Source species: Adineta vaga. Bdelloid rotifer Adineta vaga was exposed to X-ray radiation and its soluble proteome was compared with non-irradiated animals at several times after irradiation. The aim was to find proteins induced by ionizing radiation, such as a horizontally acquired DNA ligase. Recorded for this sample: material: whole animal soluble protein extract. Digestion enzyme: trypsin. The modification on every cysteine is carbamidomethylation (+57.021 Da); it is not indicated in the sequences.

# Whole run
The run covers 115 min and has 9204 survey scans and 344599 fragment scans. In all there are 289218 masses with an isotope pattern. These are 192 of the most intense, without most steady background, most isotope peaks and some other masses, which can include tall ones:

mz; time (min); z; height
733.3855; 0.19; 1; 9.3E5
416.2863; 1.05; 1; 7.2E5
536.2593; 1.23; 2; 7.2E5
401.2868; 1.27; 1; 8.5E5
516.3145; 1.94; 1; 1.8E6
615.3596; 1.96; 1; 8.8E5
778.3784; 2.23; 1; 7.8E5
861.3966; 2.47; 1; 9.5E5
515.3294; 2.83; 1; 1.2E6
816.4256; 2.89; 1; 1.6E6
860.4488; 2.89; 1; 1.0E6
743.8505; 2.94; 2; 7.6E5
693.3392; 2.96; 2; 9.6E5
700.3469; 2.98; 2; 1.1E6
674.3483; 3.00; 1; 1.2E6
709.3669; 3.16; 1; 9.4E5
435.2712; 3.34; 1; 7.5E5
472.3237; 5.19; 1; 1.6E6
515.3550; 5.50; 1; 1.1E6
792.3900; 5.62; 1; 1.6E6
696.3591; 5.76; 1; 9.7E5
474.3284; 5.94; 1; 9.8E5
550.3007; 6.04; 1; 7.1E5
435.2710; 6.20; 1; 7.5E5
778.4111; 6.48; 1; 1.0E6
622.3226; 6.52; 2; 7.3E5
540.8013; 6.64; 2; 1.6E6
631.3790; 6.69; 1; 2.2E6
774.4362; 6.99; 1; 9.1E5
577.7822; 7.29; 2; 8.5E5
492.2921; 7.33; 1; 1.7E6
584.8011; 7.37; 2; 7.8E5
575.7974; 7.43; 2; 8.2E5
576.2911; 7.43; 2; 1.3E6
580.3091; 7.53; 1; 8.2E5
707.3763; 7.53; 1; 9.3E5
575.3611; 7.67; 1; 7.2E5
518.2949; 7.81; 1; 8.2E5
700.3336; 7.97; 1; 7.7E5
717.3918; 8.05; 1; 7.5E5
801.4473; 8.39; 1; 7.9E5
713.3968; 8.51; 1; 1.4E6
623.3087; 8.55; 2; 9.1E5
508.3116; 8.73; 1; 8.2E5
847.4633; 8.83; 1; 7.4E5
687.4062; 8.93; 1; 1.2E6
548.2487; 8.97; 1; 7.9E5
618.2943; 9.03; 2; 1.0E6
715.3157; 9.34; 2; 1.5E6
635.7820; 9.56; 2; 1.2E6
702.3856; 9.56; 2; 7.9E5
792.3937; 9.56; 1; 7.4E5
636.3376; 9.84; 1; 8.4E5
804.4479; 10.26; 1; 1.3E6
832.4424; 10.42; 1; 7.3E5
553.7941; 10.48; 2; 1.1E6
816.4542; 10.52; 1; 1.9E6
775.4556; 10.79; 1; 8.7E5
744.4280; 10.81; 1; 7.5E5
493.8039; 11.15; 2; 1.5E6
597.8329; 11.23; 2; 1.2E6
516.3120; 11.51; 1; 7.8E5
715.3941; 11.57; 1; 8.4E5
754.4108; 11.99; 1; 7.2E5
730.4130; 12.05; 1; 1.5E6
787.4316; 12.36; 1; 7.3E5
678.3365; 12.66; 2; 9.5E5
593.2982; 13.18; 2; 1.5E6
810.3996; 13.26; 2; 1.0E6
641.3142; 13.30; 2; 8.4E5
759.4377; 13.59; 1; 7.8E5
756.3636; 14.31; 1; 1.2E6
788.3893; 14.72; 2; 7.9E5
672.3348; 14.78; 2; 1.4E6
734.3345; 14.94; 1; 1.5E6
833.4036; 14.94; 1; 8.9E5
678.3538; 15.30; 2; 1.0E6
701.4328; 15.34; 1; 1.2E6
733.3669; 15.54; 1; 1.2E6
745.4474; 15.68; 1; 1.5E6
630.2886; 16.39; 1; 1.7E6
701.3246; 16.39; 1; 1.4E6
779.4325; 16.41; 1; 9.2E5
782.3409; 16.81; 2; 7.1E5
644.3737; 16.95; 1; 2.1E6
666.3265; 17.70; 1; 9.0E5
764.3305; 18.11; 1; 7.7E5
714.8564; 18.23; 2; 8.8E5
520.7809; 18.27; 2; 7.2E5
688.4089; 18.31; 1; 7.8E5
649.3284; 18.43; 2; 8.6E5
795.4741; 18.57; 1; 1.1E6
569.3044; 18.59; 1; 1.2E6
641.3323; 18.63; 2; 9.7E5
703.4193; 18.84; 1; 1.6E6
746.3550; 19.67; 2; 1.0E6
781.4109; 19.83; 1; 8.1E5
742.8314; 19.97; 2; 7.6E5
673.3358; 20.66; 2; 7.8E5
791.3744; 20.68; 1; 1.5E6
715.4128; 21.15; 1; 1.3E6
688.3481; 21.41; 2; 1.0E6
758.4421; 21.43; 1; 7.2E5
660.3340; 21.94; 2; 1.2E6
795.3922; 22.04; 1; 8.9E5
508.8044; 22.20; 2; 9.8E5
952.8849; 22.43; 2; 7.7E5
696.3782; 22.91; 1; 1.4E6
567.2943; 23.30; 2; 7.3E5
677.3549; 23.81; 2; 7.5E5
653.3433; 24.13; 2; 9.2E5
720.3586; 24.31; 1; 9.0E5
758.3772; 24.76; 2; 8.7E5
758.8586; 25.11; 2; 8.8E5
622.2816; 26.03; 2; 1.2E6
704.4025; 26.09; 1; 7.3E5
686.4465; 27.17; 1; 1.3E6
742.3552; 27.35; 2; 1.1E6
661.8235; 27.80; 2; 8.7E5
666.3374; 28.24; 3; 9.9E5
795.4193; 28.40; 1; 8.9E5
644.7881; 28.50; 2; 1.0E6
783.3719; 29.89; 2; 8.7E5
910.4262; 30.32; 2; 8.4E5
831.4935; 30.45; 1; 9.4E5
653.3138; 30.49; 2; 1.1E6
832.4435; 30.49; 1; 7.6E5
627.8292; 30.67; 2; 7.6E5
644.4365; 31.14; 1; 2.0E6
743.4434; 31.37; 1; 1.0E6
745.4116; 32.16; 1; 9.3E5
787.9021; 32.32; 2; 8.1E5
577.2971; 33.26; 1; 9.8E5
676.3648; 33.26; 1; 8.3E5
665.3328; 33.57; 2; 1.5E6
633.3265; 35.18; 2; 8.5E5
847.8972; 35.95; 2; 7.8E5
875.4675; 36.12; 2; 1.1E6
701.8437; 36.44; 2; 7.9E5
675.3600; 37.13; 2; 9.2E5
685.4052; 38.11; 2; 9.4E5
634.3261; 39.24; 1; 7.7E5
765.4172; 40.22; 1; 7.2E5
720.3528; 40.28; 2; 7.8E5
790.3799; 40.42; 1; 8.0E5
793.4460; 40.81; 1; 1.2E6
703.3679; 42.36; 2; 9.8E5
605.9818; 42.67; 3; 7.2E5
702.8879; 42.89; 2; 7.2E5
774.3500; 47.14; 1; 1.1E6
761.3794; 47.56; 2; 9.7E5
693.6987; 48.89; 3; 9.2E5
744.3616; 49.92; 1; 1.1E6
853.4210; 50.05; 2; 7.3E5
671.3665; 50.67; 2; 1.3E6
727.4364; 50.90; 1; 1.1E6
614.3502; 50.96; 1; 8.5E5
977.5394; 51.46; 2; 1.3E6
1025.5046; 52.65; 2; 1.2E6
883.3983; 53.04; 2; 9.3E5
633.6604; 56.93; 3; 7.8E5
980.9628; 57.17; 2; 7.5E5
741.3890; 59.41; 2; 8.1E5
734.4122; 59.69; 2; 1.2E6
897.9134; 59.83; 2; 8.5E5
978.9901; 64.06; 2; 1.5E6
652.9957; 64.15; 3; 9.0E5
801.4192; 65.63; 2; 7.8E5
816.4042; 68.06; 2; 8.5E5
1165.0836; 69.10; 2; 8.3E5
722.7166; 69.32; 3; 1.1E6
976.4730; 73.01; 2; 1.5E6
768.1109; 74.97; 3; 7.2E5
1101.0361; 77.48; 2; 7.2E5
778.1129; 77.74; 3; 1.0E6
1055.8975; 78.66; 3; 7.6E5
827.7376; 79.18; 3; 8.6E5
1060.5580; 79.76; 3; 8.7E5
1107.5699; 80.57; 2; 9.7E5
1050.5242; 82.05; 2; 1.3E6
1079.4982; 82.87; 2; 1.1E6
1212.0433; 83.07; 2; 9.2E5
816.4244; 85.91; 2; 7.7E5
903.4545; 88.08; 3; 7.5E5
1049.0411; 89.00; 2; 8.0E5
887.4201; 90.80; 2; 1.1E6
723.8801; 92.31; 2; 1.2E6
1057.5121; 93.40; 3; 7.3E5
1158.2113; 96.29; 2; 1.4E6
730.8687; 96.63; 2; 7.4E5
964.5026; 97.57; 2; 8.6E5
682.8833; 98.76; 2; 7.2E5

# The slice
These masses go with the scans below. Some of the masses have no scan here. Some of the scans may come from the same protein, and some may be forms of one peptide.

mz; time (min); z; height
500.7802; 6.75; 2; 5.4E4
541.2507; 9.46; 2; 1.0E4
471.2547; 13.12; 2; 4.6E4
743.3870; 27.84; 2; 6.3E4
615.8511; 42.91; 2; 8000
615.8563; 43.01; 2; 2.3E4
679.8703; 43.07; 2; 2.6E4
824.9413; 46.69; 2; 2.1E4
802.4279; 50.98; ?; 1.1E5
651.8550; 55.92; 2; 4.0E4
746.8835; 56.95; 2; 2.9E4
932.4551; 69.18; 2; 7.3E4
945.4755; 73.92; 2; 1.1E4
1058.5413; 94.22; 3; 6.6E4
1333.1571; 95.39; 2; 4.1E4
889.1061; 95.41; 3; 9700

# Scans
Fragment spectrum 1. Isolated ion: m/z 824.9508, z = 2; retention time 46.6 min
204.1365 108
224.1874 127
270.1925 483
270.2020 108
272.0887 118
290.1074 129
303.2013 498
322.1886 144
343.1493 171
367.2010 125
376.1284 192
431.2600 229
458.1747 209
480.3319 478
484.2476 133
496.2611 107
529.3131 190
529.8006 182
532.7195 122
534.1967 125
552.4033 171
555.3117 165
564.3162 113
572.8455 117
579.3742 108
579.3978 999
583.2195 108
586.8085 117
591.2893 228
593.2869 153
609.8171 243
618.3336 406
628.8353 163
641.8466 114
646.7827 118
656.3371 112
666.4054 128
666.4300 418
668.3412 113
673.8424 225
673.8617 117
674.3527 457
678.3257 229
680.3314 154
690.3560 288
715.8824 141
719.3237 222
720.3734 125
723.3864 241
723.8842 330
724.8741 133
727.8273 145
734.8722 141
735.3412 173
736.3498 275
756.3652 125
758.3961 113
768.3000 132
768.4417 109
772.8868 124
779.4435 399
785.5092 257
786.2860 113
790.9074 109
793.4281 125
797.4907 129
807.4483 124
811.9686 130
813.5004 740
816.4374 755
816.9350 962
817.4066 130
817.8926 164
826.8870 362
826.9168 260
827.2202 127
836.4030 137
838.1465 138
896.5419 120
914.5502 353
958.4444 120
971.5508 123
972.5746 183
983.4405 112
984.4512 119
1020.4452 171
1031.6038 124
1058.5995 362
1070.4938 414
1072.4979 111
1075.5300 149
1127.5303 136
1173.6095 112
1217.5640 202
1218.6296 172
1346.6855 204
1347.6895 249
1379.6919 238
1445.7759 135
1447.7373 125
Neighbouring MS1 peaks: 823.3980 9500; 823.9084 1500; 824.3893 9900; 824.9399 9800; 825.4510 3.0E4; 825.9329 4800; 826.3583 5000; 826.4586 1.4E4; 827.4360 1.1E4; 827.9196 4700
Top candidate: RIPLVSFTGSCQVGK 99%
Protein: Aldehyde dehydrogenase domain-containing protein (EDS130_LOCUS42141, A0A815SK90, Adineta ricciae)
Ions assigned: y2 at 204.1365 | b2 at 270.1925 | y3 at 303.2013 | internal SCQ at 376.1284 | y4 at 431.2600 | b4 at 480.3319 | b10^2 at 529.8006 | b5 at 579.3978 | y5 at 591.2893 | b11^2 at 609.8171 | b6 at 666.4300 | b12^2 at 673.8424 | y6 at 678.3257 | y13^2 at 690.3560 | b13^2 at 723.3864 | b13^2 isotope at 723.8842 | y7 at 735.3412 | b7 at 813.5004 | parent-NH3^2 at 816.4374 | parent-NH3^2 isotope at 816.9350 | y8 at 836.4030 | b8-H2O at 896.5419 | b8 at 914.5502 | b9 at 971.5508 | b10 at 1058.5995 | y10 at 1070.4938 | b11 at 1218.6296 | b12 at 1346.6855 | b12 isotope at 1347.6895 | y13 at 1379.6919 | b13 at 1445.7759

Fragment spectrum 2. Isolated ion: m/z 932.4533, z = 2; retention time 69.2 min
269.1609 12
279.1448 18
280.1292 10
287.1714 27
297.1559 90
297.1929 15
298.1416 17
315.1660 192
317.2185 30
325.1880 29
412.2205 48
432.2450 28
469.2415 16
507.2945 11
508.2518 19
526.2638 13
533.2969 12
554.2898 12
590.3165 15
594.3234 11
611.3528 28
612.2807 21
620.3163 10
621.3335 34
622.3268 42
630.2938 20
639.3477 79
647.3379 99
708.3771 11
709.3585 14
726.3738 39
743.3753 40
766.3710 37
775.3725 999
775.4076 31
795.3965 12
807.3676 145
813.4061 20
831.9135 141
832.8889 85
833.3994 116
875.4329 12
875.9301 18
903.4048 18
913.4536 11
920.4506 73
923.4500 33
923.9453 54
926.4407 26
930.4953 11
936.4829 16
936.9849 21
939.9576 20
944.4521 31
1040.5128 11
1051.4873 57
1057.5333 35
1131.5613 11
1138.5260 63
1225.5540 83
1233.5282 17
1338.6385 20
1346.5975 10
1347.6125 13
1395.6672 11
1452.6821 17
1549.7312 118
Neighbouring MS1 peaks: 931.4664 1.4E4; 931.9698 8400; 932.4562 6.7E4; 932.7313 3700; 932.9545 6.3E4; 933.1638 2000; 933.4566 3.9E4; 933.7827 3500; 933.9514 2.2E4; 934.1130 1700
Top candidate: NSLPGGLSSMICGGTDIGK 99%
Protein: a variant or close relative of Aldehyde dehydrogenase domain-containing protein (EDS130_LOCUS42141, A0A815SK90, Adineta ricciae)
Ions assigned: a3 at 287.1714 | b3-H2O at 297.1559 | b3-NH3 at 298.1416 | b3 at 315.1660 | y3 at 317.2185 | internal LPGG at 325.1880 | b4 at 412.2205 | y4 at 432.2450 | b5 at 469.2415 | b6-H2O at 508.2518 | b6 at 526.2638 | y5 at 533.2969 | y6 at 590.3165 | a7 at 611.3528 | b7-H2O at 621.3335 | b7-NH3 at 622.3268 | b7 at 639.3477 | y7 at 647.3379 | b8-H2O at 708.3771 | b8-NH3 at 709.3585 | b8 at 726.3738 | y16-H2O^2 at 766.3710 | y16^2 at 775.3725 | b9-H2O at 795.3965 | y8 at 807.3676 | b9 at 813.4061 | y17^2 at 831.9135 | y18^2 at 875.4329 | y18^2 isotope at 875.9301 | y9 at 920.4506 | parent-H2O^2 at 923.4500 | parent-NH3^2 at 923.9453 | b10-H2O at 926.4407 | b10 at 944.4521 | b11-NH3 at 1040.5128 | y10 at 1051.4873 | b11 at 1057.5333 | y11 at 1138.5260 | y12 at 1225.5540 | y13 at 1338.6385 | y14 at 1395.6672 | y15 at 1452.6821 | y16 at 1549.7312

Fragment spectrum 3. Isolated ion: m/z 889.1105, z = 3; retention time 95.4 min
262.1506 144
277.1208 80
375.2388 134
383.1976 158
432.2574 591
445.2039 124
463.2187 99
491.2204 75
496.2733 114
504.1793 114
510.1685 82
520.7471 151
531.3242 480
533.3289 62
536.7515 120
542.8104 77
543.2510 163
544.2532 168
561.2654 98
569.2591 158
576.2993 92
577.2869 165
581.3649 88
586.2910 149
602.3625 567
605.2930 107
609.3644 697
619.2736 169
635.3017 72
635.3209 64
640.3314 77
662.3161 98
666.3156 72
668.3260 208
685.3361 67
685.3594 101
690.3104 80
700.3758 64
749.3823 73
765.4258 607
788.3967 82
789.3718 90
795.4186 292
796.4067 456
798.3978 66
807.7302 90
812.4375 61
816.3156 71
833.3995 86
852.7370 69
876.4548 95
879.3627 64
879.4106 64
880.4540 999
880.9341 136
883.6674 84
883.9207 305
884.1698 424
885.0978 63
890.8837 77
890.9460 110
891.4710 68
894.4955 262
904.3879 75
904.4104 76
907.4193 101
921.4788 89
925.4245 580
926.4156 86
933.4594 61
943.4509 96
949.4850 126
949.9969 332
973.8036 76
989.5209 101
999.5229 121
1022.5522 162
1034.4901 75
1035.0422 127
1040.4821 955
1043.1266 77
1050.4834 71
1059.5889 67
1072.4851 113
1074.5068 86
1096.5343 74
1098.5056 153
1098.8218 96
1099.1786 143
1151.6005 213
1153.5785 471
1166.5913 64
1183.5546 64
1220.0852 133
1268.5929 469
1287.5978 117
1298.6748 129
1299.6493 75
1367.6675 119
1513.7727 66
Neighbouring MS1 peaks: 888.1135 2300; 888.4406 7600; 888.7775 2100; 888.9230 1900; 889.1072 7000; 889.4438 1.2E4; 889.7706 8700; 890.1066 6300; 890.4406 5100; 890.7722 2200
Top candidate: ILPEGVGEVQEFVDICDYAVGLSR 99%
Protein: a variant or close relative of Aldehyde dehydrogenase domain-containing protein (EDS130_LOCUS42141, A0A815SK90, Adineta ricciae)
Ions assigned: y2 at 262.1506 | internal EF at 277.1208 | y3 at 375.2388 | y4 at 432.2574 | internal DICD at 504.1793 | internal CDYA at 510.1685 | y9^2 at 520.7471 | y5 at 531.3242 | internal PEGVGE at 569.2591 | y10^2 at 577.2869 | a6 at 581.3649 | y6 at 602.3625 | b6 at 609.3644 | y7 at 765.4258 | b8 at 795.4186 | y8 at 880.4540 | b9 at 894.4955 | b10 at 1022.5522 | y9 at 1040.4821 | y20-NH3^2 at 1098.5056 | b11 at 1151.6005 | y10 at 1153.5785 | y22^2 at 1220.0852 | y11 at 1268.5929 | b12 at 1298.6748 | y12 at 1367.6675

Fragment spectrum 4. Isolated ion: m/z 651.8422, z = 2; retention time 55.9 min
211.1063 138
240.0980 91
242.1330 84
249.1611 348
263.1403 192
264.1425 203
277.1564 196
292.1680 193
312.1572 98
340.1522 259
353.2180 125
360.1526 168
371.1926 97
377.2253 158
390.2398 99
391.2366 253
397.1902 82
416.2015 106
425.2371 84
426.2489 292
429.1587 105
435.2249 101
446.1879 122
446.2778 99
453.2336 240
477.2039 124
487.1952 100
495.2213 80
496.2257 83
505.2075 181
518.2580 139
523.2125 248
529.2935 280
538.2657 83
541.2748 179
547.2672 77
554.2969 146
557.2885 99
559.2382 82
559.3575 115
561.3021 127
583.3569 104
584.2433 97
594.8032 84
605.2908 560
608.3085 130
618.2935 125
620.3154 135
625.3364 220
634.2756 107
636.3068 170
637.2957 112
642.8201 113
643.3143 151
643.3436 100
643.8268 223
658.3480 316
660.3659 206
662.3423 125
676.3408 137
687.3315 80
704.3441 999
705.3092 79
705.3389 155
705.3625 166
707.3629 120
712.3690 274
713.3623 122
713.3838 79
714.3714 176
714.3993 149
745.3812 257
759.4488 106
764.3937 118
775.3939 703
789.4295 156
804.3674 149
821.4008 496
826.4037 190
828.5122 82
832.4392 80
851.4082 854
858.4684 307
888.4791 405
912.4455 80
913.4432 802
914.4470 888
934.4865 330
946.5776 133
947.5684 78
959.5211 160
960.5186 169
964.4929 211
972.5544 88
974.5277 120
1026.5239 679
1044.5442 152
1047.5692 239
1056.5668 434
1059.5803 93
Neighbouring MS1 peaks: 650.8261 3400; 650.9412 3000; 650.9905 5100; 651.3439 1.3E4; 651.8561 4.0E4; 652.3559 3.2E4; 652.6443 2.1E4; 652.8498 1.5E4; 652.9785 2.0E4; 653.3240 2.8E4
Top candidate: YLISNSAYKPF 99%
Protein: Aldehyde dehydrogenase domain-containing protein (EDS130_LOCUS42141, A0A815SK90, Adineta ricciae)
Ions assigned: a2 at 249.1611 | y2 at 263.1403 | b2 at 277.1564 | b3 at 390.2398 | y3 at 391.2366 | y4 at 554.2969 | y10-H2O^2 at 561.3021 | y5-NH3 at 608.3085 | y5 at 625.3364 | parent-NH3^2 at 643.3143 | y6 at 712.3690 | y7 at 826.4037 | b8 at 912.4455 | y8 at 913.4432 | y8 isotope at 914.4470 | y9 at 1026.5239

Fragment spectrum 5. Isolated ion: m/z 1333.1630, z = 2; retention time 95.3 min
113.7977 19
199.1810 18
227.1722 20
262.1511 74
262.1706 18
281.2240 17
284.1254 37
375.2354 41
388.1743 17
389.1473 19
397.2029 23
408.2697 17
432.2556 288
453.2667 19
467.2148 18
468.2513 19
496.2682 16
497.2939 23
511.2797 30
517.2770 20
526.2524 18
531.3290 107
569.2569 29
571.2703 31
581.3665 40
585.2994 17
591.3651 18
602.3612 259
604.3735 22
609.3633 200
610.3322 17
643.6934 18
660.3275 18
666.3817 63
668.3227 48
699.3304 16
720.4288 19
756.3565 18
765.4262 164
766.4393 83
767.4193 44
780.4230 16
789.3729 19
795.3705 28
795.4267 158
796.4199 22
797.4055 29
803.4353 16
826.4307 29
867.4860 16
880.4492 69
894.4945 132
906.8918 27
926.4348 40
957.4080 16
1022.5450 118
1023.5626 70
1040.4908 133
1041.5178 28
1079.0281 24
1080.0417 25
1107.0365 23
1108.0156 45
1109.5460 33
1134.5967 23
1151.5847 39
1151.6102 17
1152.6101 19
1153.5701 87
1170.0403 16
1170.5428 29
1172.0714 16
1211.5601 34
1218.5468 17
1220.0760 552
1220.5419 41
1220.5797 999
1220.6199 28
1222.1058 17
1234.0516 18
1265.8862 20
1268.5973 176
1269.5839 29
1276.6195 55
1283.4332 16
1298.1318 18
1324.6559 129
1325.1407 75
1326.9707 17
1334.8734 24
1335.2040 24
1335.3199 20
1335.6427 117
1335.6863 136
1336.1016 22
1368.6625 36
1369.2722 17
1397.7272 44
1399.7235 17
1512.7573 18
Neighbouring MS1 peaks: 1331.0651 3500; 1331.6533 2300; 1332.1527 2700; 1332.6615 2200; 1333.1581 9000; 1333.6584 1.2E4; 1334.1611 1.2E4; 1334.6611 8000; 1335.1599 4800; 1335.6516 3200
Same neutral mass as scan 3, in a different charge state and at about the same time. Shared peaks include scan 3's y5, y6, y7, y8, y9, y10, y11 and y22^2.
Top candidate: ILPEGVGEVQEFVDICDYAVGLSR 99%
Protein: a variant or close relative of Aldehyde dehydrogenase domain-containing protein (EDS130_LOCUS42141, A0A815SK90, Adineta ricciae)
Ions assigned: a2 at 199.1810 | b2 at 227.1722 | y2 at 262.1511 | internal PEG at 284.1254 | y3 at 375.2354 | internal DIC at 389.1473 | y4 at 432.2556 | b4 at 453.2667 | y5 at 531.3290 | internal PEGVGE at 569.2569 | a6 at 581.3665 | y6 at 602.3612 | b6 at 609.3633 | b7 at 666.3817 | y7 at 765.4262 | b8 at 795.4267 | y8 at 880.4492 | b9 at 894.4945 | b10 at 1022.5450 | y9 at 1040.4908 | y20^2 at 1107.0365 | b11 at 1151.5847 | y10 at 1153.5701 | y22-NH3^2 at 1211.5601 | y22^2 at 1220.0760 | y22^2 isotope at 1220.5797 | y11 at 1268.5973 | y23^2 at 1276.6195 | parent-NH3^2 at 1324.6559 | b13 at 1397.7272 | b14 at 1512.7573

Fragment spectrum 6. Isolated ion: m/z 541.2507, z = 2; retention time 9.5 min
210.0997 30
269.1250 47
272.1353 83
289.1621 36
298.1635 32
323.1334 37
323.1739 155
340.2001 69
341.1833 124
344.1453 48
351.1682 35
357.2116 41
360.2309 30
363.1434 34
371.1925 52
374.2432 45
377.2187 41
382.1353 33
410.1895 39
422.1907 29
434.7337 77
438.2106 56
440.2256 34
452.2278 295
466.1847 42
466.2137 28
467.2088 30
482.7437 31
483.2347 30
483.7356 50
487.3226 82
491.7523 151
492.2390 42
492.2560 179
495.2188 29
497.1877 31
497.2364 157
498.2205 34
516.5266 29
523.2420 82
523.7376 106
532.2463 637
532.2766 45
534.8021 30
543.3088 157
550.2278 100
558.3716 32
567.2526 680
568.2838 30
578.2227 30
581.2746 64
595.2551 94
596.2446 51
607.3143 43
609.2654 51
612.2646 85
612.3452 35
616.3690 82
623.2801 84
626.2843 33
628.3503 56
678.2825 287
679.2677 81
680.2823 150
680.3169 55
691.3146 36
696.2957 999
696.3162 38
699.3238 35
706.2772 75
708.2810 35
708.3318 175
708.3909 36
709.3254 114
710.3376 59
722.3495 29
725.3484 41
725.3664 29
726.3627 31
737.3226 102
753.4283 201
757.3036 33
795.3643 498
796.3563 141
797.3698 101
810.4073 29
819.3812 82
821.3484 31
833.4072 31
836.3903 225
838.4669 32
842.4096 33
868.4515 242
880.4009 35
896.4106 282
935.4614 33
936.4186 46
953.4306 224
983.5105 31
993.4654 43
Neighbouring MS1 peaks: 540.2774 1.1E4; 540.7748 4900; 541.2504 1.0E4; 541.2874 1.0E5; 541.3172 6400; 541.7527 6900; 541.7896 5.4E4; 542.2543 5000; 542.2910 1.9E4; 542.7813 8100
Top candidate: QGTVEDYNR 99%
Protein: Aldehyde dehydrogenase domain-containing protein (EDS130_LOCUS42141, A0A815SK90, Adineta ricciae)
Ions assigned: b3-H2O at 269.1250 | y2-NH3 at 272.1353 | y2 at 289.1621 | internal VED at 344.1453 | y3 at 452.2278 | b5-H2O at 497.2364 | b5-NH3 at 498.2205 | parent-H2O^2 at 532.2463 | y4-NH3 at 550.2278 | y4 at 567.2526 | b6-H2O at 612.2646 | y5-H2O at 678.2825 | y5-NH3 at 679.2677 | y5 at 696.2957 | y6 at 795.3643 | y7 at 896.4106 | y8 at 953.4306

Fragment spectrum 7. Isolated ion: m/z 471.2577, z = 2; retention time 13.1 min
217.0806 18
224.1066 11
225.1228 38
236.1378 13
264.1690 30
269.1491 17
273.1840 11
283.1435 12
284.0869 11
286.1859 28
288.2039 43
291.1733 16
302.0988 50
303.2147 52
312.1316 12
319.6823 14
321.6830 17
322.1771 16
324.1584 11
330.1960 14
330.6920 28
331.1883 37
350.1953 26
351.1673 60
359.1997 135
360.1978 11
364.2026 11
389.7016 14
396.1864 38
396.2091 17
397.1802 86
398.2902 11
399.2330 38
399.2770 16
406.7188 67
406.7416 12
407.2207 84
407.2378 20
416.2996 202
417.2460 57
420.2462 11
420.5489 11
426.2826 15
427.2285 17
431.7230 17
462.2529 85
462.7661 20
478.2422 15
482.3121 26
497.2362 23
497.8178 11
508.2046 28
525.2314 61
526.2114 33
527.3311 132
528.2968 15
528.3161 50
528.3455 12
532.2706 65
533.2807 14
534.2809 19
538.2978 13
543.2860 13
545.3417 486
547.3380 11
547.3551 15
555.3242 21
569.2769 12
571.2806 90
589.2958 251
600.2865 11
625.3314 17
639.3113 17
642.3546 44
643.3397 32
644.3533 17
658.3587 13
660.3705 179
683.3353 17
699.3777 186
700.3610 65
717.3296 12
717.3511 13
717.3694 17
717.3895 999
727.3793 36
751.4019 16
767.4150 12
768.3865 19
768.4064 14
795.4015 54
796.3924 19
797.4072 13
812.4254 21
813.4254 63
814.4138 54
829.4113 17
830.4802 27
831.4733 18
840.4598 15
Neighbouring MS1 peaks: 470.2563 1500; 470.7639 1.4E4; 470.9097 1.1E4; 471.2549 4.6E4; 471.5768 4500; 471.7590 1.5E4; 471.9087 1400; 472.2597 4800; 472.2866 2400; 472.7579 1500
Top candidate: (-17.03)-QIGDELRK 99%
Protein: Aldehyde dehydrogenase domain-containing protein (EDS130_LOCUS42141, A0A815SK90, Adineta ricciae)
Ions assigned: b2 at 225.1228 | y4-H2O^2 at 264.1690 | internal GDE-H2O at 284.0869 | y2-NH3 at 286.1859 | internal GDE at 302.0988 | y2 at 303.2147 | y5-H2O^2 at 321.6830 | y5-NH3^2 at 322.1771 | y5^2 at 330.6920 | y6-H2O^2 at 350.1953 | y6^2 at 359.1997 | y3-H2O at 398.2902 | internal ELR at 399.2330 | y3-NH3 at 399.2770 | y7-H2O^2 at 406.7416 | y3 at 416.2996 | parent-H2O^2 at 462.2529 | b5-H2O at 508.2046 | b5 at 526.2114 | y4-H2O at 527.3311 | y4-NH3 at 528.3161 | y4 at 545.3417 | y5-H2O at 642.3546 | y5-NH3 at 643.3397 | y5 at 660.3705 | y6-H2O at 699.3777 | y6-NH3 at 700.3610 | y6 at 717.3895 | b7 at 795.4015 | y7 at 830.4802

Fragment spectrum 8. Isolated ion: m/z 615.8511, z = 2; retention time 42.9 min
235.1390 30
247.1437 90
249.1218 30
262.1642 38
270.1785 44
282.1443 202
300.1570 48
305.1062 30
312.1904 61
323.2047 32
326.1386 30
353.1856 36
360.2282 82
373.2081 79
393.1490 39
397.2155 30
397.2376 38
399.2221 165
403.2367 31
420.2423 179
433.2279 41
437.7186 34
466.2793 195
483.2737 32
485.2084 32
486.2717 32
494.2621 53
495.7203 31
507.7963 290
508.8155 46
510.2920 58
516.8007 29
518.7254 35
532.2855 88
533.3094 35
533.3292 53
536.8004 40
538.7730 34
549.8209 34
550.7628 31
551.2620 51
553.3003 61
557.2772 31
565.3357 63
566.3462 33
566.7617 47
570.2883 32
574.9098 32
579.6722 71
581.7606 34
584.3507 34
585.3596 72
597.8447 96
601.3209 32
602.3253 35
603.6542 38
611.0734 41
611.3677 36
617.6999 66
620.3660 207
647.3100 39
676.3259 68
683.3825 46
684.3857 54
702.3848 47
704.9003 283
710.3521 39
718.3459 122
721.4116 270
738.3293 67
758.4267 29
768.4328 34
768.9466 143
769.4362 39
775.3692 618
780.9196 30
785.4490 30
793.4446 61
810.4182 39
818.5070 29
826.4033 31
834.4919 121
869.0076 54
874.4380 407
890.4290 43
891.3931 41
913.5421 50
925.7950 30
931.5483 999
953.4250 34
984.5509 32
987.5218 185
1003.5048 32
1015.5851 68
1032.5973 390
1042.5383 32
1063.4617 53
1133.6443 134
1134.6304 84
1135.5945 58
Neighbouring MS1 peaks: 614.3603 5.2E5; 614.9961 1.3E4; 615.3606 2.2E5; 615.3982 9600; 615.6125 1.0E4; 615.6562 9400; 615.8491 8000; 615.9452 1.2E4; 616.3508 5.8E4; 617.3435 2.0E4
Top candidate: PTTPLTSIATTK 99%
Protein: Aldehyde dehydrogenase domain-containing protein (EDS130_LOCUS42141, A0A815SK90, Adineta ricciae)
Ions assigned: b3-H2O at 282.1443 | b3 at 300.1570 | internal TPL at 312.1904 | internal TSIA at 373.2081 | b4 at 397.2155 | internal PLTS at 399.2221 | y4 at 420.2423 | y9^2 at 466.2793 | y10-H2O^2 at 507.7963 | b5 at 510.2920 | y10^2 at 516.8007 | y5 at 533.3292 | y6 at 620.3660 | y7 at 721.4116 | b8-H2O at 793.4446 | y8 at 834.4919 | y9-H2O at 913.5421 | y9 at 931.5483 | y10-NH3 at 1015.5851 | y10 at 1032.5973 | y11 at 1133.6443

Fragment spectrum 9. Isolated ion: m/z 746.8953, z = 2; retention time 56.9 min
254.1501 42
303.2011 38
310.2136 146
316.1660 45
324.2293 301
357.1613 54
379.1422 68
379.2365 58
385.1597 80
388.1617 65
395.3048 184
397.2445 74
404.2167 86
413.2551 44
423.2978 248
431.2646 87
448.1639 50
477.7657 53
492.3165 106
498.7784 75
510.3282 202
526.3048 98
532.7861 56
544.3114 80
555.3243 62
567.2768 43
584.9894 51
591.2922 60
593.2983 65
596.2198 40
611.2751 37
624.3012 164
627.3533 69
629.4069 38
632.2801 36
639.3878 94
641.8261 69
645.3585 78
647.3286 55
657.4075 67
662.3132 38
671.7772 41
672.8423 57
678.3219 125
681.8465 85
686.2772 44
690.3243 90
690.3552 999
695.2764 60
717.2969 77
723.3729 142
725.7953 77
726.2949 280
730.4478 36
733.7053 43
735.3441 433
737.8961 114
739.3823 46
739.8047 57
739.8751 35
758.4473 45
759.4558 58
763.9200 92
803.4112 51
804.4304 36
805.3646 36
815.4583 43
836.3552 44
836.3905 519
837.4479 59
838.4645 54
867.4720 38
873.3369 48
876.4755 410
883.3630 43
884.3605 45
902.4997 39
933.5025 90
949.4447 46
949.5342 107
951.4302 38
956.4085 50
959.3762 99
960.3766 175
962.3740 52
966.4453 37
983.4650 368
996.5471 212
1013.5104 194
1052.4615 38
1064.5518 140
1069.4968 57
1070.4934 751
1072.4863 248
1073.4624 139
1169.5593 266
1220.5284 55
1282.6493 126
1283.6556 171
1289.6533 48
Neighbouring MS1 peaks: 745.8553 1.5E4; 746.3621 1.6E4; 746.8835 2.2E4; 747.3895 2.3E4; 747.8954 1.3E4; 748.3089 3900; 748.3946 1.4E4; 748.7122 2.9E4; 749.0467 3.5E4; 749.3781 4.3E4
Compared with scan 1, the neutral mass is about 156.11 Da lighter. Shared peaks include that scan's y3, y4, y5, y6, y7, y8, y10 and y13^2. Shifted by that mass: that scan's b4 to 324.2293 (b3 here), b5 to 423.2978 (b4 here), b6 to 510.3282 (b5 here), b8 to 758.4473 (b7 here), b9 to 815.4583 (b8 here).
Top candidate: IPLVSFTGSCQVGK 99%
Protein: Aldehyde dehydrogenase domain-containing protein (EDS130_LOCUS42141, A0A815SK90, Adineta ricciae)
Ions assigned: y3 at 303.2011 | internal PLV at 310.2136 | b3 at 324.2293 | internal CQV at 388.1617 | a4 at 395.3048 | internal PLVS at 397.2445 | b4 at 423.2978 | y4 at 431.2646 | b5-H2O at 492.3165 | b5 at 510.3282 | internal PLVSF at 544.3114 | y5 at 591.2922 | a6 at 629.4069 | b6-H2O at 639.3878 | y12^2 at 641.8261 | internal PLVSFT at 645.3585 | b6 at 657.4075 | y6 at 678.3219 | y13-NH3^2 at 681.8465 | y13^2 at 690.3552 | a7 at 730.4478 | y7 at 735.3441 | parent-H2O^2 at 737.8961 | b7 at 758.4473 | b8 at 815.4583 | y8 at 836.3905 | b9 at 902.4997 | y9-NH3 at 966.4453 | y9 at 983.4650 | y10 at 1070.4934 | y11 at 1169.5593 | y12 at 1282.6493 | y12 isotope at 1283.6556 | b12 at 1289.6533

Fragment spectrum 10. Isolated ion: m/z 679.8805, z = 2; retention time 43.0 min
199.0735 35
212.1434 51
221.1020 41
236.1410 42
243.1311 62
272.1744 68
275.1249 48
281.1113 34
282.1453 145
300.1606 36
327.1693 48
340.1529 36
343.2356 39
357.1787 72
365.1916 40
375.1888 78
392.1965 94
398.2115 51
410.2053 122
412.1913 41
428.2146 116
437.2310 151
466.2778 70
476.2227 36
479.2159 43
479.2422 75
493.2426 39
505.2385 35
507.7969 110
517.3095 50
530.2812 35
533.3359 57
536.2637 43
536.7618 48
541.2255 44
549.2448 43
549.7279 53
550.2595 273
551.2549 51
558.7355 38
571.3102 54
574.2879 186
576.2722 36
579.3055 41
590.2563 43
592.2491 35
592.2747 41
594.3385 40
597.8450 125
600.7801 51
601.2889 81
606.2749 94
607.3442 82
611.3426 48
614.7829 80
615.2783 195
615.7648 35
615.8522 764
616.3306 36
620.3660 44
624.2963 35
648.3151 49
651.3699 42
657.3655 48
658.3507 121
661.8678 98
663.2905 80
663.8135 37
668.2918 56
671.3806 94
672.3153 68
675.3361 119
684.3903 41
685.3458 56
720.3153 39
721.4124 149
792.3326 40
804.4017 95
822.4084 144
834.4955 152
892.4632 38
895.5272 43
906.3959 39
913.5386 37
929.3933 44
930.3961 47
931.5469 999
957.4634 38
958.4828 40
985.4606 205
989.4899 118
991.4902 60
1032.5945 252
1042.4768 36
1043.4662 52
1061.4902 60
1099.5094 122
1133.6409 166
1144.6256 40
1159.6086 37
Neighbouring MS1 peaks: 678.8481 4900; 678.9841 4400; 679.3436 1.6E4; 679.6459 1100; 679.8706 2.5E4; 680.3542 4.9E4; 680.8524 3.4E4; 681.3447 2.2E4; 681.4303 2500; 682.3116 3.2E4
Compared with scan 8, this peptide measures about 128.06 Da heavier. Shared peaks include that scan's y5, y6, y7, y8, y9, y9^2, y10 and y11. Shifted by that mass: that scan's b3 to 428.2146 (b5 here).
Top candidate: GAPTTPLTSIATTK 99%
Protein: Aldehyde dehydrogenase domain-containing protein (EDS130_LOCUS42141, A0A815SK90, Adineta ricciae)
Ions assigned: b4 at 327.1693 | b5-H2O at 410.2053 | b5 at 428.2146 | y9^2 at 466.2778 | y10-H2O^2 at 507.7969 | y5 at 533.3359 | y12-NH3^2 at 607.3442 | internal PTTPLT at 611.3426 | y12^2 at 615.8522 | y6 at 620.3660 | y13^2 at 651.3699 | y7 at 721.4124 | y8 at 834.4955 | y9-H2O at 913.5386 | y9 at 931.5469 | y10 at 1032.5945 | y11 at 1133.6409

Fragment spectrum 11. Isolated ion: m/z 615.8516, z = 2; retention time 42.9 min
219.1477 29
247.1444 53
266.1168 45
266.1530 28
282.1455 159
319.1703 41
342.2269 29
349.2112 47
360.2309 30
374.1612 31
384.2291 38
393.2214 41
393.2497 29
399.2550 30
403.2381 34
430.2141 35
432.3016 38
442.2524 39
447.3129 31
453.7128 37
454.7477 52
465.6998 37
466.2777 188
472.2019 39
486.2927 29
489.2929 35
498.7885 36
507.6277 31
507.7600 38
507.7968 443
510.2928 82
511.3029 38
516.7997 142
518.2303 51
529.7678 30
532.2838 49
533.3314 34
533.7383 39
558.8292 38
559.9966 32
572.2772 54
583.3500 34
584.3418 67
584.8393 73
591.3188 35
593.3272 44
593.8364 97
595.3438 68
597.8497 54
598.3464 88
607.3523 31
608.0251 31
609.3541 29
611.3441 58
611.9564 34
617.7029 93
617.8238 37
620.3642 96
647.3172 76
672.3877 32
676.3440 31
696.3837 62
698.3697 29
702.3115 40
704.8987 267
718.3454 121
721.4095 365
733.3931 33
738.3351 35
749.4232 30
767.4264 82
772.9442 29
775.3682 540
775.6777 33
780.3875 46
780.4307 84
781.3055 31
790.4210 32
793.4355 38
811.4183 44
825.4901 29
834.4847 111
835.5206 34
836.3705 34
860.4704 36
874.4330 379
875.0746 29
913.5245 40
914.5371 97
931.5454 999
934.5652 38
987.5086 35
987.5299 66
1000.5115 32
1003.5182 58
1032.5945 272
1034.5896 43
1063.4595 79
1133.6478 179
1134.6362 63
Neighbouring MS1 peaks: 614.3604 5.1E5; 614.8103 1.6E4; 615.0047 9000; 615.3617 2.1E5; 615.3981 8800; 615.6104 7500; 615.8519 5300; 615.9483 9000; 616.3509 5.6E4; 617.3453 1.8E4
Same precursor as scan 8 and at about the same time. The peaks in common include that scan's y6, y7, y8, y9, y9^2, y10, y10^2 and y11.
Top candidate: PTTPLTSIATTK 99%
Protein: Aldehyde dehydrogenase domain-containing protein (EDS130_LOCUS42141, A0A815SK90, Adineta ricciae)
Ions assigned: b3-H2O at 282.1455 | y3 at 349.2112 | y9^2 at 466.2777 | y10-H2O^2 at 507.7968 | b5 at 510.2928 | y10^2 at 516.7997 | y5 at 533.3314 | a6 at 583.3500 | b6-H2O at 593.3272 | b6 at 611.3441 | y6 at 620.3642 | b7 at 698.3697 | y7 at 721.4095 | b8-H2O at 793.4355 | y8 at 834.4847 | y9-H2O at 913.5245 | y9 at 931.5454 | y10 at 1032.5945 | y11 at 1133.6478

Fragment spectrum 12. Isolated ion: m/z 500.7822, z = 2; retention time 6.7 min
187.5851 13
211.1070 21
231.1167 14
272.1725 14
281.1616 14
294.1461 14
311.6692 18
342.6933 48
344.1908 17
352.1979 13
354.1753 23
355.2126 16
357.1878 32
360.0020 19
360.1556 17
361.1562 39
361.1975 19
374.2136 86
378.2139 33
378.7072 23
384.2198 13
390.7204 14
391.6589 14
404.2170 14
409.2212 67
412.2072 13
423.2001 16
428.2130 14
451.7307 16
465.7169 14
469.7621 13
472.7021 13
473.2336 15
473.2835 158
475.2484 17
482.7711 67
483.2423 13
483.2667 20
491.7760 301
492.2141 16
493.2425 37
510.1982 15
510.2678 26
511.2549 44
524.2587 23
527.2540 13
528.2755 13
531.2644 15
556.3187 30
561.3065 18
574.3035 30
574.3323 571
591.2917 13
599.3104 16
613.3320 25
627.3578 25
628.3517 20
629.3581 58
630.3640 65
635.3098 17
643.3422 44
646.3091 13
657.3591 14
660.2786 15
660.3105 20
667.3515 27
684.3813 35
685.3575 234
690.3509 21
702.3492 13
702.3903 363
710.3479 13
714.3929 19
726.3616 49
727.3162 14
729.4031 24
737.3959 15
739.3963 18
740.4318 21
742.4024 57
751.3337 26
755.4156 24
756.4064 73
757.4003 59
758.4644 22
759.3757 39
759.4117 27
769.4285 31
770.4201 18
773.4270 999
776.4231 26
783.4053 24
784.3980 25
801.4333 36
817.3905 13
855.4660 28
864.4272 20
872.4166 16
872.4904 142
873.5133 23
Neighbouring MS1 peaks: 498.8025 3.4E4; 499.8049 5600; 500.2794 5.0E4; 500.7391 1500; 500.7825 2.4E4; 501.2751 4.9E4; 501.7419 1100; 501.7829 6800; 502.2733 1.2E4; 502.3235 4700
Top candidate: QVAQTVQAR 99%
Protein: Aldehyde dehydrogenase domain-containing protein (EDS130_LOCUS42141, A0A815SK90, Adineta ricciae)
Ions assigned: b2-NH3 at 211.1070 | b3-H2O at 281.1616 | y6-H2O^2 at 342.6933 | y3-NH3 at 357.1878 | y3 at 374.2136 | y7-H2O^2 at 378.2139 | y7-NH3^2 at 378.7072 | b4-H2O at 409.2212 | y4 at 473.2835 | parent-H2O^2 at 491.7760 | b5-H2O at 510.2678 | b5-NH3 at 511.2549 | b5 at 528.2755 | y5-H2O at 556.3187 | y5 at 574.3323 | b6 at 627.3578 | y6-H2O at 684.3813 | y6-NH3 at 685.3575 | y6 at 702.3903 | b7-H2O at 737.3959 | b7 at 755.4156 | y7-NH3 at 756.4064 | y7 at 773.4270 | y8-NH3 at 855.4660 | y8 at 872.4904

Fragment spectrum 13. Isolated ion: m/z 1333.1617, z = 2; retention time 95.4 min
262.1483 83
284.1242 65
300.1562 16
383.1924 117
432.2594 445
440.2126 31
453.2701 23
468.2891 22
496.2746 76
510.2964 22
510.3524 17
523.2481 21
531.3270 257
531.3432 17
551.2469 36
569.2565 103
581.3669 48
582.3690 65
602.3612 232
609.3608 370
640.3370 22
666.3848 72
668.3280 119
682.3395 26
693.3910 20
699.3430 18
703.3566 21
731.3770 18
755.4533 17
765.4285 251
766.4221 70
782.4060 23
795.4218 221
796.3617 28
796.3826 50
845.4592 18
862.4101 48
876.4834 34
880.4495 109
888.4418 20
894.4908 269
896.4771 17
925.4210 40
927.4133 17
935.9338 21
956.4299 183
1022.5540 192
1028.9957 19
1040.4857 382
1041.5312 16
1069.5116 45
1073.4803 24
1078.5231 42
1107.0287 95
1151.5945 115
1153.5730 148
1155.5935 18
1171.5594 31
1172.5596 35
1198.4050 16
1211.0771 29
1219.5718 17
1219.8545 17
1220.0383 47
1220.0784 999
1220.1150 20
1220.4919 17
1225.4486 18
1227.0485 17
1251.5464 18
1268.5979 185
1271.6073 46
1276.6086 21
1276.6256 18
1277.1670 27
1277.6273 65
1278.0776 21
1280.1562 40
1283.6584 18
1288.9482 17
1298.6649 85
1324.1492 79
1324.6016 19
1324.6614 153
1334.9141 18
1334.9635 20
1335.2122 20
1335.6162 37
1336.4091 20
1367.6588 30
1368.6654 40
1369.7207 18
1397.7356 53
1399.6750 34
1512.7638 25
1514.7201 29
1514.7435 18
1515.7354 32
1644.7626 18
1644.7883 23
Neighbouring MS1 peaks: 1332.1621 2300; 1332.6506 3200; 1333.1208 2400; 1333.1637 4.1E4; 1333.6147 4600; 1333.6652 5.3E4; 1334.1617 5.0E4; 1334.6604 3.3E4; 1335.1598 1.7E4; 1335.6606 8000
Same neutral mass as scan 3, in a different charge state and at about the same time. Recurring here: scan 3's y6, y7, y8, y9, y10, y11, y12 and y22^2.
Top candidate: ILPEGVGEVQEFVDICDYAVGLSR 99%
Protein: a variant or close relative of Aldehyde dehydrogenase domain-containing protein (EDS130_LOCUS42141, A0A815SK90, Adineta ricciae)
Ions assigned: y2 at 262.1483 | internal PEG at 284.1242 | internal PEGV at 383.1924 | y4 at 432.2594 | internal PEGVG at 440.2126 | b4 at 453.2701 | b5 at 510.2964 | y5 at 531.3270 | internal PEGVGE at 569.2565 | a6 at 581.3669 | y6 at 602.3612 | b6 at 609.3608 | b7 at 666.3848 | y7 at 765.4285 | b8 at 795.4218 | b9-H2O at 876.4834 | y8 at 880.4495 | b9 at 894.4908 | b10 at 1022.5540 | y18^2 at 1028.9957 | y9 at 1040.4857 | y19-H2O^2 at 1069.5116 | y19^2 at 1078.5231 | y20^2 at 1107.0287 | b11 at 1151.5945 | y10 at 1153.5730 | y21^2 at 1171.5594 | y22-H2O^2 at 1211.0771 | y22^2 at 1220.0784 | y11 at 1268.5979 | y23^2 at 1276.6256 | b12 at 1298.6649 | parent-H2O^2 at 1324.1492 | parent-NH3^2 at 1324.6614 | y12 at 1367.6588 | y12 isotope at 1368.6654 | b13 at 1397.7356 | b14 at 1512.7638 | y13 at 1514.7201 | y13 isotope at 1515.7354

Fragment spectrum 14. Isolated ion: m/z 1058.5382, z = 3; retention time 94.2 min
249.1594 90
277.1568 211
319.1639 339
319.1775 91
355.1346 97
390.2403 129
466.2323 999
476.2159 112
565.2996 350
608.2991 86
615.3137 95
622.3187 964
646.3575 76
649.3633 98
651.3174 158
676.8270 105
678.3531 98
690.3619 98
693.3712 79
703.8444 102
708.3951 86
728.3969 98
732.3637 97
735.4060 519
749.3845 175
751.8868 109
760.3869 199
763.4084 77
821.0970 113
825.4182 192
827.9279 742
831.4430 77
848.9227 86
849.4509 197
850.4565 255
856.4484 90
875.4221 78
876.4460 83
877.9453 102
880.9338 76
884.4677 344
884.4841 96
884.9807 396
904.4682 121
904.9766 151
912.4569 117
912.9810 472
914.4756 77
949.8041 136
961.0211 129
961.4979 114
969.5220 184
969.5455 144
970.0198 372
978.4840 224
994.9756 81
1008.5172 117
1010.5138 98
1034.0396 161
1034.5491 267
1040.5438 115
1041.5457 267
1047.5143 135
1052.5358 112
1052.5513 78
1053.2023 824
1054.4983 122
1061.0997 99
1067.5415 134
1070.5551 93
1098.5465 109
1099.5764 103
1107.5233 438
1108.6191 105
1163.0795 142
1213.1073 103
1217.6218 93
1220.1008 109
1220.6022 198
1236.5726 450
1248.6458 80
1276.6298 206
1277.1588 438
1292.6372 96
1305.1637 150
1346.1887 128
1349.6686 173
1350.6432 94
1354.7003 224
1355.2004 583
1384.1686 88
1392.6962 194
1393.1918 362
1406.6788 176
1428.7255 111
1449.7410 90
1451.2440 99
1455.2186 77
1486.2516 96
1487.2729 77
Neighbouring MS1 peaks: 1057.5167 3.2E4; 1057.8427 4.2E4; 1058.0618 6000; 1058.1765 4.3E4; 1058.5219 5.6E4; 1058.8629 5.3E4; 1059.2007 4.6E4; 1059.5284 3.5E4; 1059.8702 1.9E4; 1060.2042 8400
Against scan 4, this peptide measures about 1870.92 Da heavier. Recurring here: that scan's b2, b3 and b8.
Top candidate: YLISNSAYKPFLQELGLEEENLGVFDGK 99%
Protein: Aldehyde dehydrogenase domain-containing protein (EDS130_LOCUS42141, A0A815SK90, Adineta ricciae)
Ions assigned: a2 at 249.1594 | b2 at 277.1568 | y3 at 319.1639 | b3 at 390.2403 | y4 at 466.2323 | y5 at 565.2996 | internal PFLQE at 615.3137 | y6 at 622.3187 | b6 at 678.3531 | b12-H2O^2 at 690.3619 | y13^2 at 703.8444 | internal PFLQEL at 728.3969 | b7-NH3 at 732.3637 | y7 at 735.4060 | b7 at 749.3845 | y14-NH3^2 at 751.8868 | y14^2 at 760.3869 | b13^2 at 763.4084 | b14^2 at 827.9279 | y8-H2O at 831.4430 | y8 at 849.4509 | b15^2 at 884.4677 | b16-NH3^2 at 904.4682 | b16-NH3^2 isotope at 904.9766 | b8 at 912.4569 | b16^2 at 912.9810 | b17-NH3^2 at 961.0211 | b17^2 at 969.5220 | b17^2 isotope at 970.0198 | y9 at 978.4840 | y18-NH3^2 at 1010.5138 | b18^2 at 1034.0396 | b18^2 isotope at 1034.5491 | b9 at 1040.5438 | parent-H2O^3 at 1052.5358 | y19^2 at 1067.5415 | b19^2 at 1098.5465 | y10 at 1107.5233 | b20^2 at 1163.0795 | y21^2 at 1213.1073 | b21^2 at 1220.1008 | b21^2 isotope at 1220.6022 | y11 at 1236.5726 | y22^2 at 1248.6458 | b22^2 at 1276.6298 | b23^2 at 1305.1637 | b24-NH3^2 at 1346.1887 | y12 at 1349.6686 | b24^2 at 1354.7003 | b24^2 isotope at 1355.2004 | y25-NH3^2 at 1384.1686 | y25^2 at 1392.6962 | y25^2 isotope at 1393.1918 | y13 at 1406.6788

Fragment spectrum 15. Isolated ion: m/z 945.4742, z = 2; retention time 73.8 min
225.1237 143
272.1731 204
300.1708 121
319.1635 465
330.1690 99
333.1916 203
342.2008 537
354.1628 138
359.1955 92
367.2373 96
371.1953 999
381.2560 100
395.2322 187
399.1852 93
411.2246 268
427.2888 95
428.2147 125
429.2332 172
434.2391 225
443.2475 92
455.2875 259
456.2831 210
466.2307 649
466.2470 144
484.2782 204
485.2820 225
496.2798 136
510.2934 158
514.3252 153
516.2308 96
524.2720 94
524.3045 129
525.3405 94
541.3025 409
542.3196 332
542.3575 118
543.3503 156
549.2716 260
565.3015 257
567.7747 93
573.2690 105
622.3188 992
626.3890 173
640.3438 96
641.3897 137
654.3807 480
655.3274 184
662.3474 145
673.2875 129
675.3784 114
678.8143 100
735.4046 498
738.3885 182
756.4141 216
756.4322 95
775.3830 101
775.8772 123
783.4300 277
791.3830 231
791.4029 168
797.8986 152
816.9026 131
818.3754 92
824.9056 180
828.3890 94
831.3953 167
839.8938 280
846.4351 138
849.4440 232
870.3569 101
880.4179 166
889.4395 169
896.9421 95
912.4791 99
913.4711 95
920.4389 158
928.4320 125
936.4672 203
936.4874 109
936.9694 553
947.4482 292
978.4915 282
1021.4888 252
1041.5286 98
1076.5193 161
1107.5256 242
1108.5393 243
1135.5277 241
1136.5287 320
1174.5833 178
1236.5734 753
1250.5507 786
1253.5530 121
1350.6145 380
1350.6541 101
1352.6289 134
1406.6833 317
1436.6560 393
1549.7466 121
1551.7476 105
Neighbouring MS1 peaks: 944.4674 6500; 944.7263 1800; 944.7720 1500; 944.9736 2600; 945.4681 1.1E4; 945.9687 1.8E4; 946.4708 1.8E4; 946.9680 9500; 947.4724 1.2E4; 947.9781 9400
Relative to scan 14, the neutral mass is about 1283.66 Da lighter. Recurring here: that scan's y5, y6, y7, y8, y9, y10, y11 and y13.
Top candidate: LQELGLEEENLGVFDGK 99%
Protein: Aldehyde dehydrogenase domain-containing protein (EDS130_LOCUS42141, A0A815SK90, Adineta ricciae)
Ions assigned: b2-NH3 at 225.1237 | y3 at 319.1635 | b3-NH3 at 354.1628 | b3 at 371.1953 | internal QELG at 428.2147 | a4 at 456.2831 | y4 at 466.2307 | b4 at 484.2782 | b5-NH3 at 524.2720 | b5 at 541.3025 | y5 at 565.3015 | y6 at 622.3188 | a6 at 626.3890 | b6 at 654.3807 | y7 at 735.4046 | b7 at 783.4300 | y15^2 at 824.9056 | y8 at 849.4440 | y16-NH3^2 at 880.4179 | b8 at 912.4791 | parent-H2O^2 at 936.4672 | parent-NH3^2 at 936.9694 | y9 at 978.4915 | b9 at 1041.5286 | y10 at 1107.5256 | y11 at 1236.5734 | y13 at 1406.6833

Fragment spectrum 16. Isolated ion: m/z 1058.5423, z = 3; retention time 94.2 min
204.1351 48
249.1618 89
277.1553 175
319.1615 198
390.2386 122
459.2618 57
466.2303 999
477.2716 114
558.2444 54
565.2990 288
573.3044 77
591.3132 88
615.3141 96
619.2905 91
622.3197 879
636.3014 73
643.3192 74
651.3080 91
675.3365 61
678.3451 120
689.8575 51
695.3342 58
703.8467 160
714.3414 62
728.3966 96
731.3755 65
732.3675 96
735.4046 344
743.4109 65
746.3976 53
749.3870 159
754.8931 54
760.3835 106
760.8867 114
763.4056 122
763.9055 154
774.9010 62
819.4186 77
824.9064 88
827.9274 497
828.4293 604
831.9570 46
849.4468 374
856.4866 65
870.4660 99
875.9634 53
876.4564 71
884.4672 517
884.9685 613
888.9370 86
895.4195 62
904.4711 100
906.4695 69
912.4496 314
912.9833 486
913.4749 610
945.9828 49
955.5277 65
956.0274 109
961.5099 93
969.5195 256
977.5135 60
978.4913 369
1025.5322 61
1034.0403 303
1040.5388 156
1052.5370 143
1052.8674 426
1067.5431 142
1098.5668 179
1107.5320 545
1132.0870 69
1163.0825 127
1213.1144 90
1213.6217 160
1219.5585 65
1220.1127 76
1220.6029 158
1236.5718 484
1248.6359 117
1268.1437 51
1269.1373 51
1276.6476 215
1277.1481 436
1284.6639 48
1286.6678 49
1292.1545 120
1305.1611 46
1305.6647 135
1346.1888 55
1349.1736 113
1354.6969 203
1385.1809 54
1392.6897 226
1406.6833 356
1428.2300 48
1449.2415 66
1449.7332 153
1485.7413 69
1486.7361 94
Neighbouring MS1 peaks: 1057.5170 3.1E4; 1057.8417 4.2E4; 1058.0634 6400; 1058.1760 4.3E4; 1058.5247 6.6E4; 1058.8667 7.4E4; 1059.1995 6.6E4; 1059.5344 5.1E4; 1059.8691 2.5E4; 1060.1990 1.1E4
Same precursor as scan 14 and at about the same time. Recurring here: that scan's y11, y13, y13^2, y14^2, y19^2, y21^2, y22^2 and y25^2.
Top candidate: YLISNSAYKPFLQELGLEEENLGVFDGK 99%
Protein: Aldehyde dehydrogenase domain-containing protein (EDS130_LOCUS42141, A0A815SK90, Adineta ricciae)
Ions assigned: y2 at 204.1351 | a2 at 249.1618 | b2 at 277.1553 | y3 at 319.1615 | b3 at 390.2386 | b4-H2O at 459.2618 | y4 at 466.2303 | b4 at 477.2716 | y5 at 565.2990 | b5-H2O at 573.3044 | b5 at 591.3132 | internal PFLQE at 615.3141 | y6 at 622.3197 | y12^2 at 675.3365 | b6 at 678.3451 | y13-NH3^2 at 695.3342 | y13^2 at 703.8467 | internal PFLQEL at 728.3966 | b7-H2O at 731.3755 | y7 at 735.4046 | b7 at 749.3870 | b13-NH3^2 at 754.8931 | y14^2 at 760.3835 | y14^2 isotope at 760.8867 | b13^2 at 763.4056 | b13^2 isotope at 763.9055 | b14-NH3^2 at 819.4186 | y15^2 at 824.9064 | b14^2 at 827.9274 | b14^2 isotope at 828.4293 | y8 at 849.4468 | b15-NH3^2 at 875.9634 | b15^2 at 884.4672 | b15^2 isotope at 884.9685 | y16^2 at 888.9370 | b8-NH3 at 895.4195 | b16-NH3^2 at 904.4711 | b8 at 912.4496 | b16^2 at 912.9833 | b17^2 at 969.5195 | y9 at 978.4913 | b18-NH3^2 at 1025.5322 | b18^2 at 1034.0403 | b9 at 1040.5388 | parent-H2O^3 at 1052.5370 | parent-NH3^3 at 1052.8674 | y19^2 at 1067.5431 | b19^2 at 1098.5668 | y10 at 1107.5320 | b20^2 at 1163.0825 | y21^2 at 1213.1144 | y21^2 isotope at 1213.6217 | y11-NH3 at 1219.5585 | b21^2 at 1220.1127 | y11 at 1236.5718 | y22^2 at 1248.6359 | b22-NH3^2 at 1268.1437 | b22^2 at 1276.6476 | b22^2 isotope at 1277.1481 | b11 at 1284.6639 | y23^2 at 1292.1545 | b23^2 at 1305.1611 | b23^2 isotope at 1305.6647 | b24-NH3^2 at 1346.1888 | y24^2 at 1349.1736 | b24^2 at 1354.6969 | y25^2 at 1392.6897 | y13 at 1406.6833 | b25^2 at 1428.2300 | y26^2 at 1449.2415 | y26^2 isotope at 1449.7332 | b26^2 at 1485.7413

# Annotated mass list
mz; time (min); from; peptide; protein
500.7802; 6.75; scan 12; QVAQTVQAR; Aldehyde dehydrogenase domain-containing protein (A0A815SK90)
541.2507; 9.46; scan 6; QGTVEDYNR; Aldehyde dehydrogenase domain-containing protein (A0A815SK90)
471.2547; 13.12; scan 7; (-17.03)-QIGDELRK; Aldehyde dehydrogenase domain-containing protein (A0A815SK90)
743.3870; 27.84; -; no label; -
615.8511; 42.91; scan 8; PTTPLTSIATTK; Aldehyde dehydrogenase domain-containing protein (A0A815SK90)
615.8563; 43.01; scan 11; PTTPLTSIATTK; Aldehyde dehydrogenase domain-containing protein (A0A815SK90)
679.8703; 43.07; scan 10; GAPTTPLTSIATTK; Aldehyde dehydrogenase domain-containing protein (A0A815SK90)
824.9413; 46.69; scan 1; RIPLVSFTGSCQVGK; Aldehyde dehydrogenase domain-containing protein (A0A815SK90)
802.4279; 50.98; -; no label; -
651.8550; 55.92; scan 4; YLISNSAYKPF; Aldehyde dehydrogenase domain-containing protein (A0A815SK90)
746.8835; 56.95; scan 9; IPLVSFTGSCQVGK; Aldehyde dehydrogenase domain-containing protein (A0A815SK90)
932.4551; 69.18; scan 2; NSLPGGLSSMICGGTDIGK; a variant or close relative of Aldehyde dehydrogenase domain-containing protein (A0A815SK90)
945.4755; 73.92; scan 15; LQELGLEEENLGVFDGK; Aldehyde dehydrogenase domain-containing protein (A0A815SK90)
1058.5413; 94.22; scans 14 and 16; YLISNSAYKPFLQELGLEEENLGVFDGK; Aldehyde dehydrogenase domain-containing protein (A0A815SK90)
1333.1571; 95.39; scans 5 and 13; ILPEGVGEVQEFVDICDYAVGLSR; a variant or close relative of Aldehyde dehydrogenase domain-containing protein (A0A815SK90)
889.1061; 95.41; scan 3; ILPEGVGEVQEFVDICDYAVGLSR; a variant or close relative of Aldehyde dehydrogenase domain-containing protein (A0A815SK90)

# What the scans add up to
- Scans 1, 2, 3, 4, 5, 6, 7, 8, 9, 10, 11, 12, 13, 14, 15 and 16: 12 peptides of Aldehyde dehydrogenase domain-containing protein (EDS130_LOCUS42141, A0A815SK90, Adineta ricciae) or of its close relatives.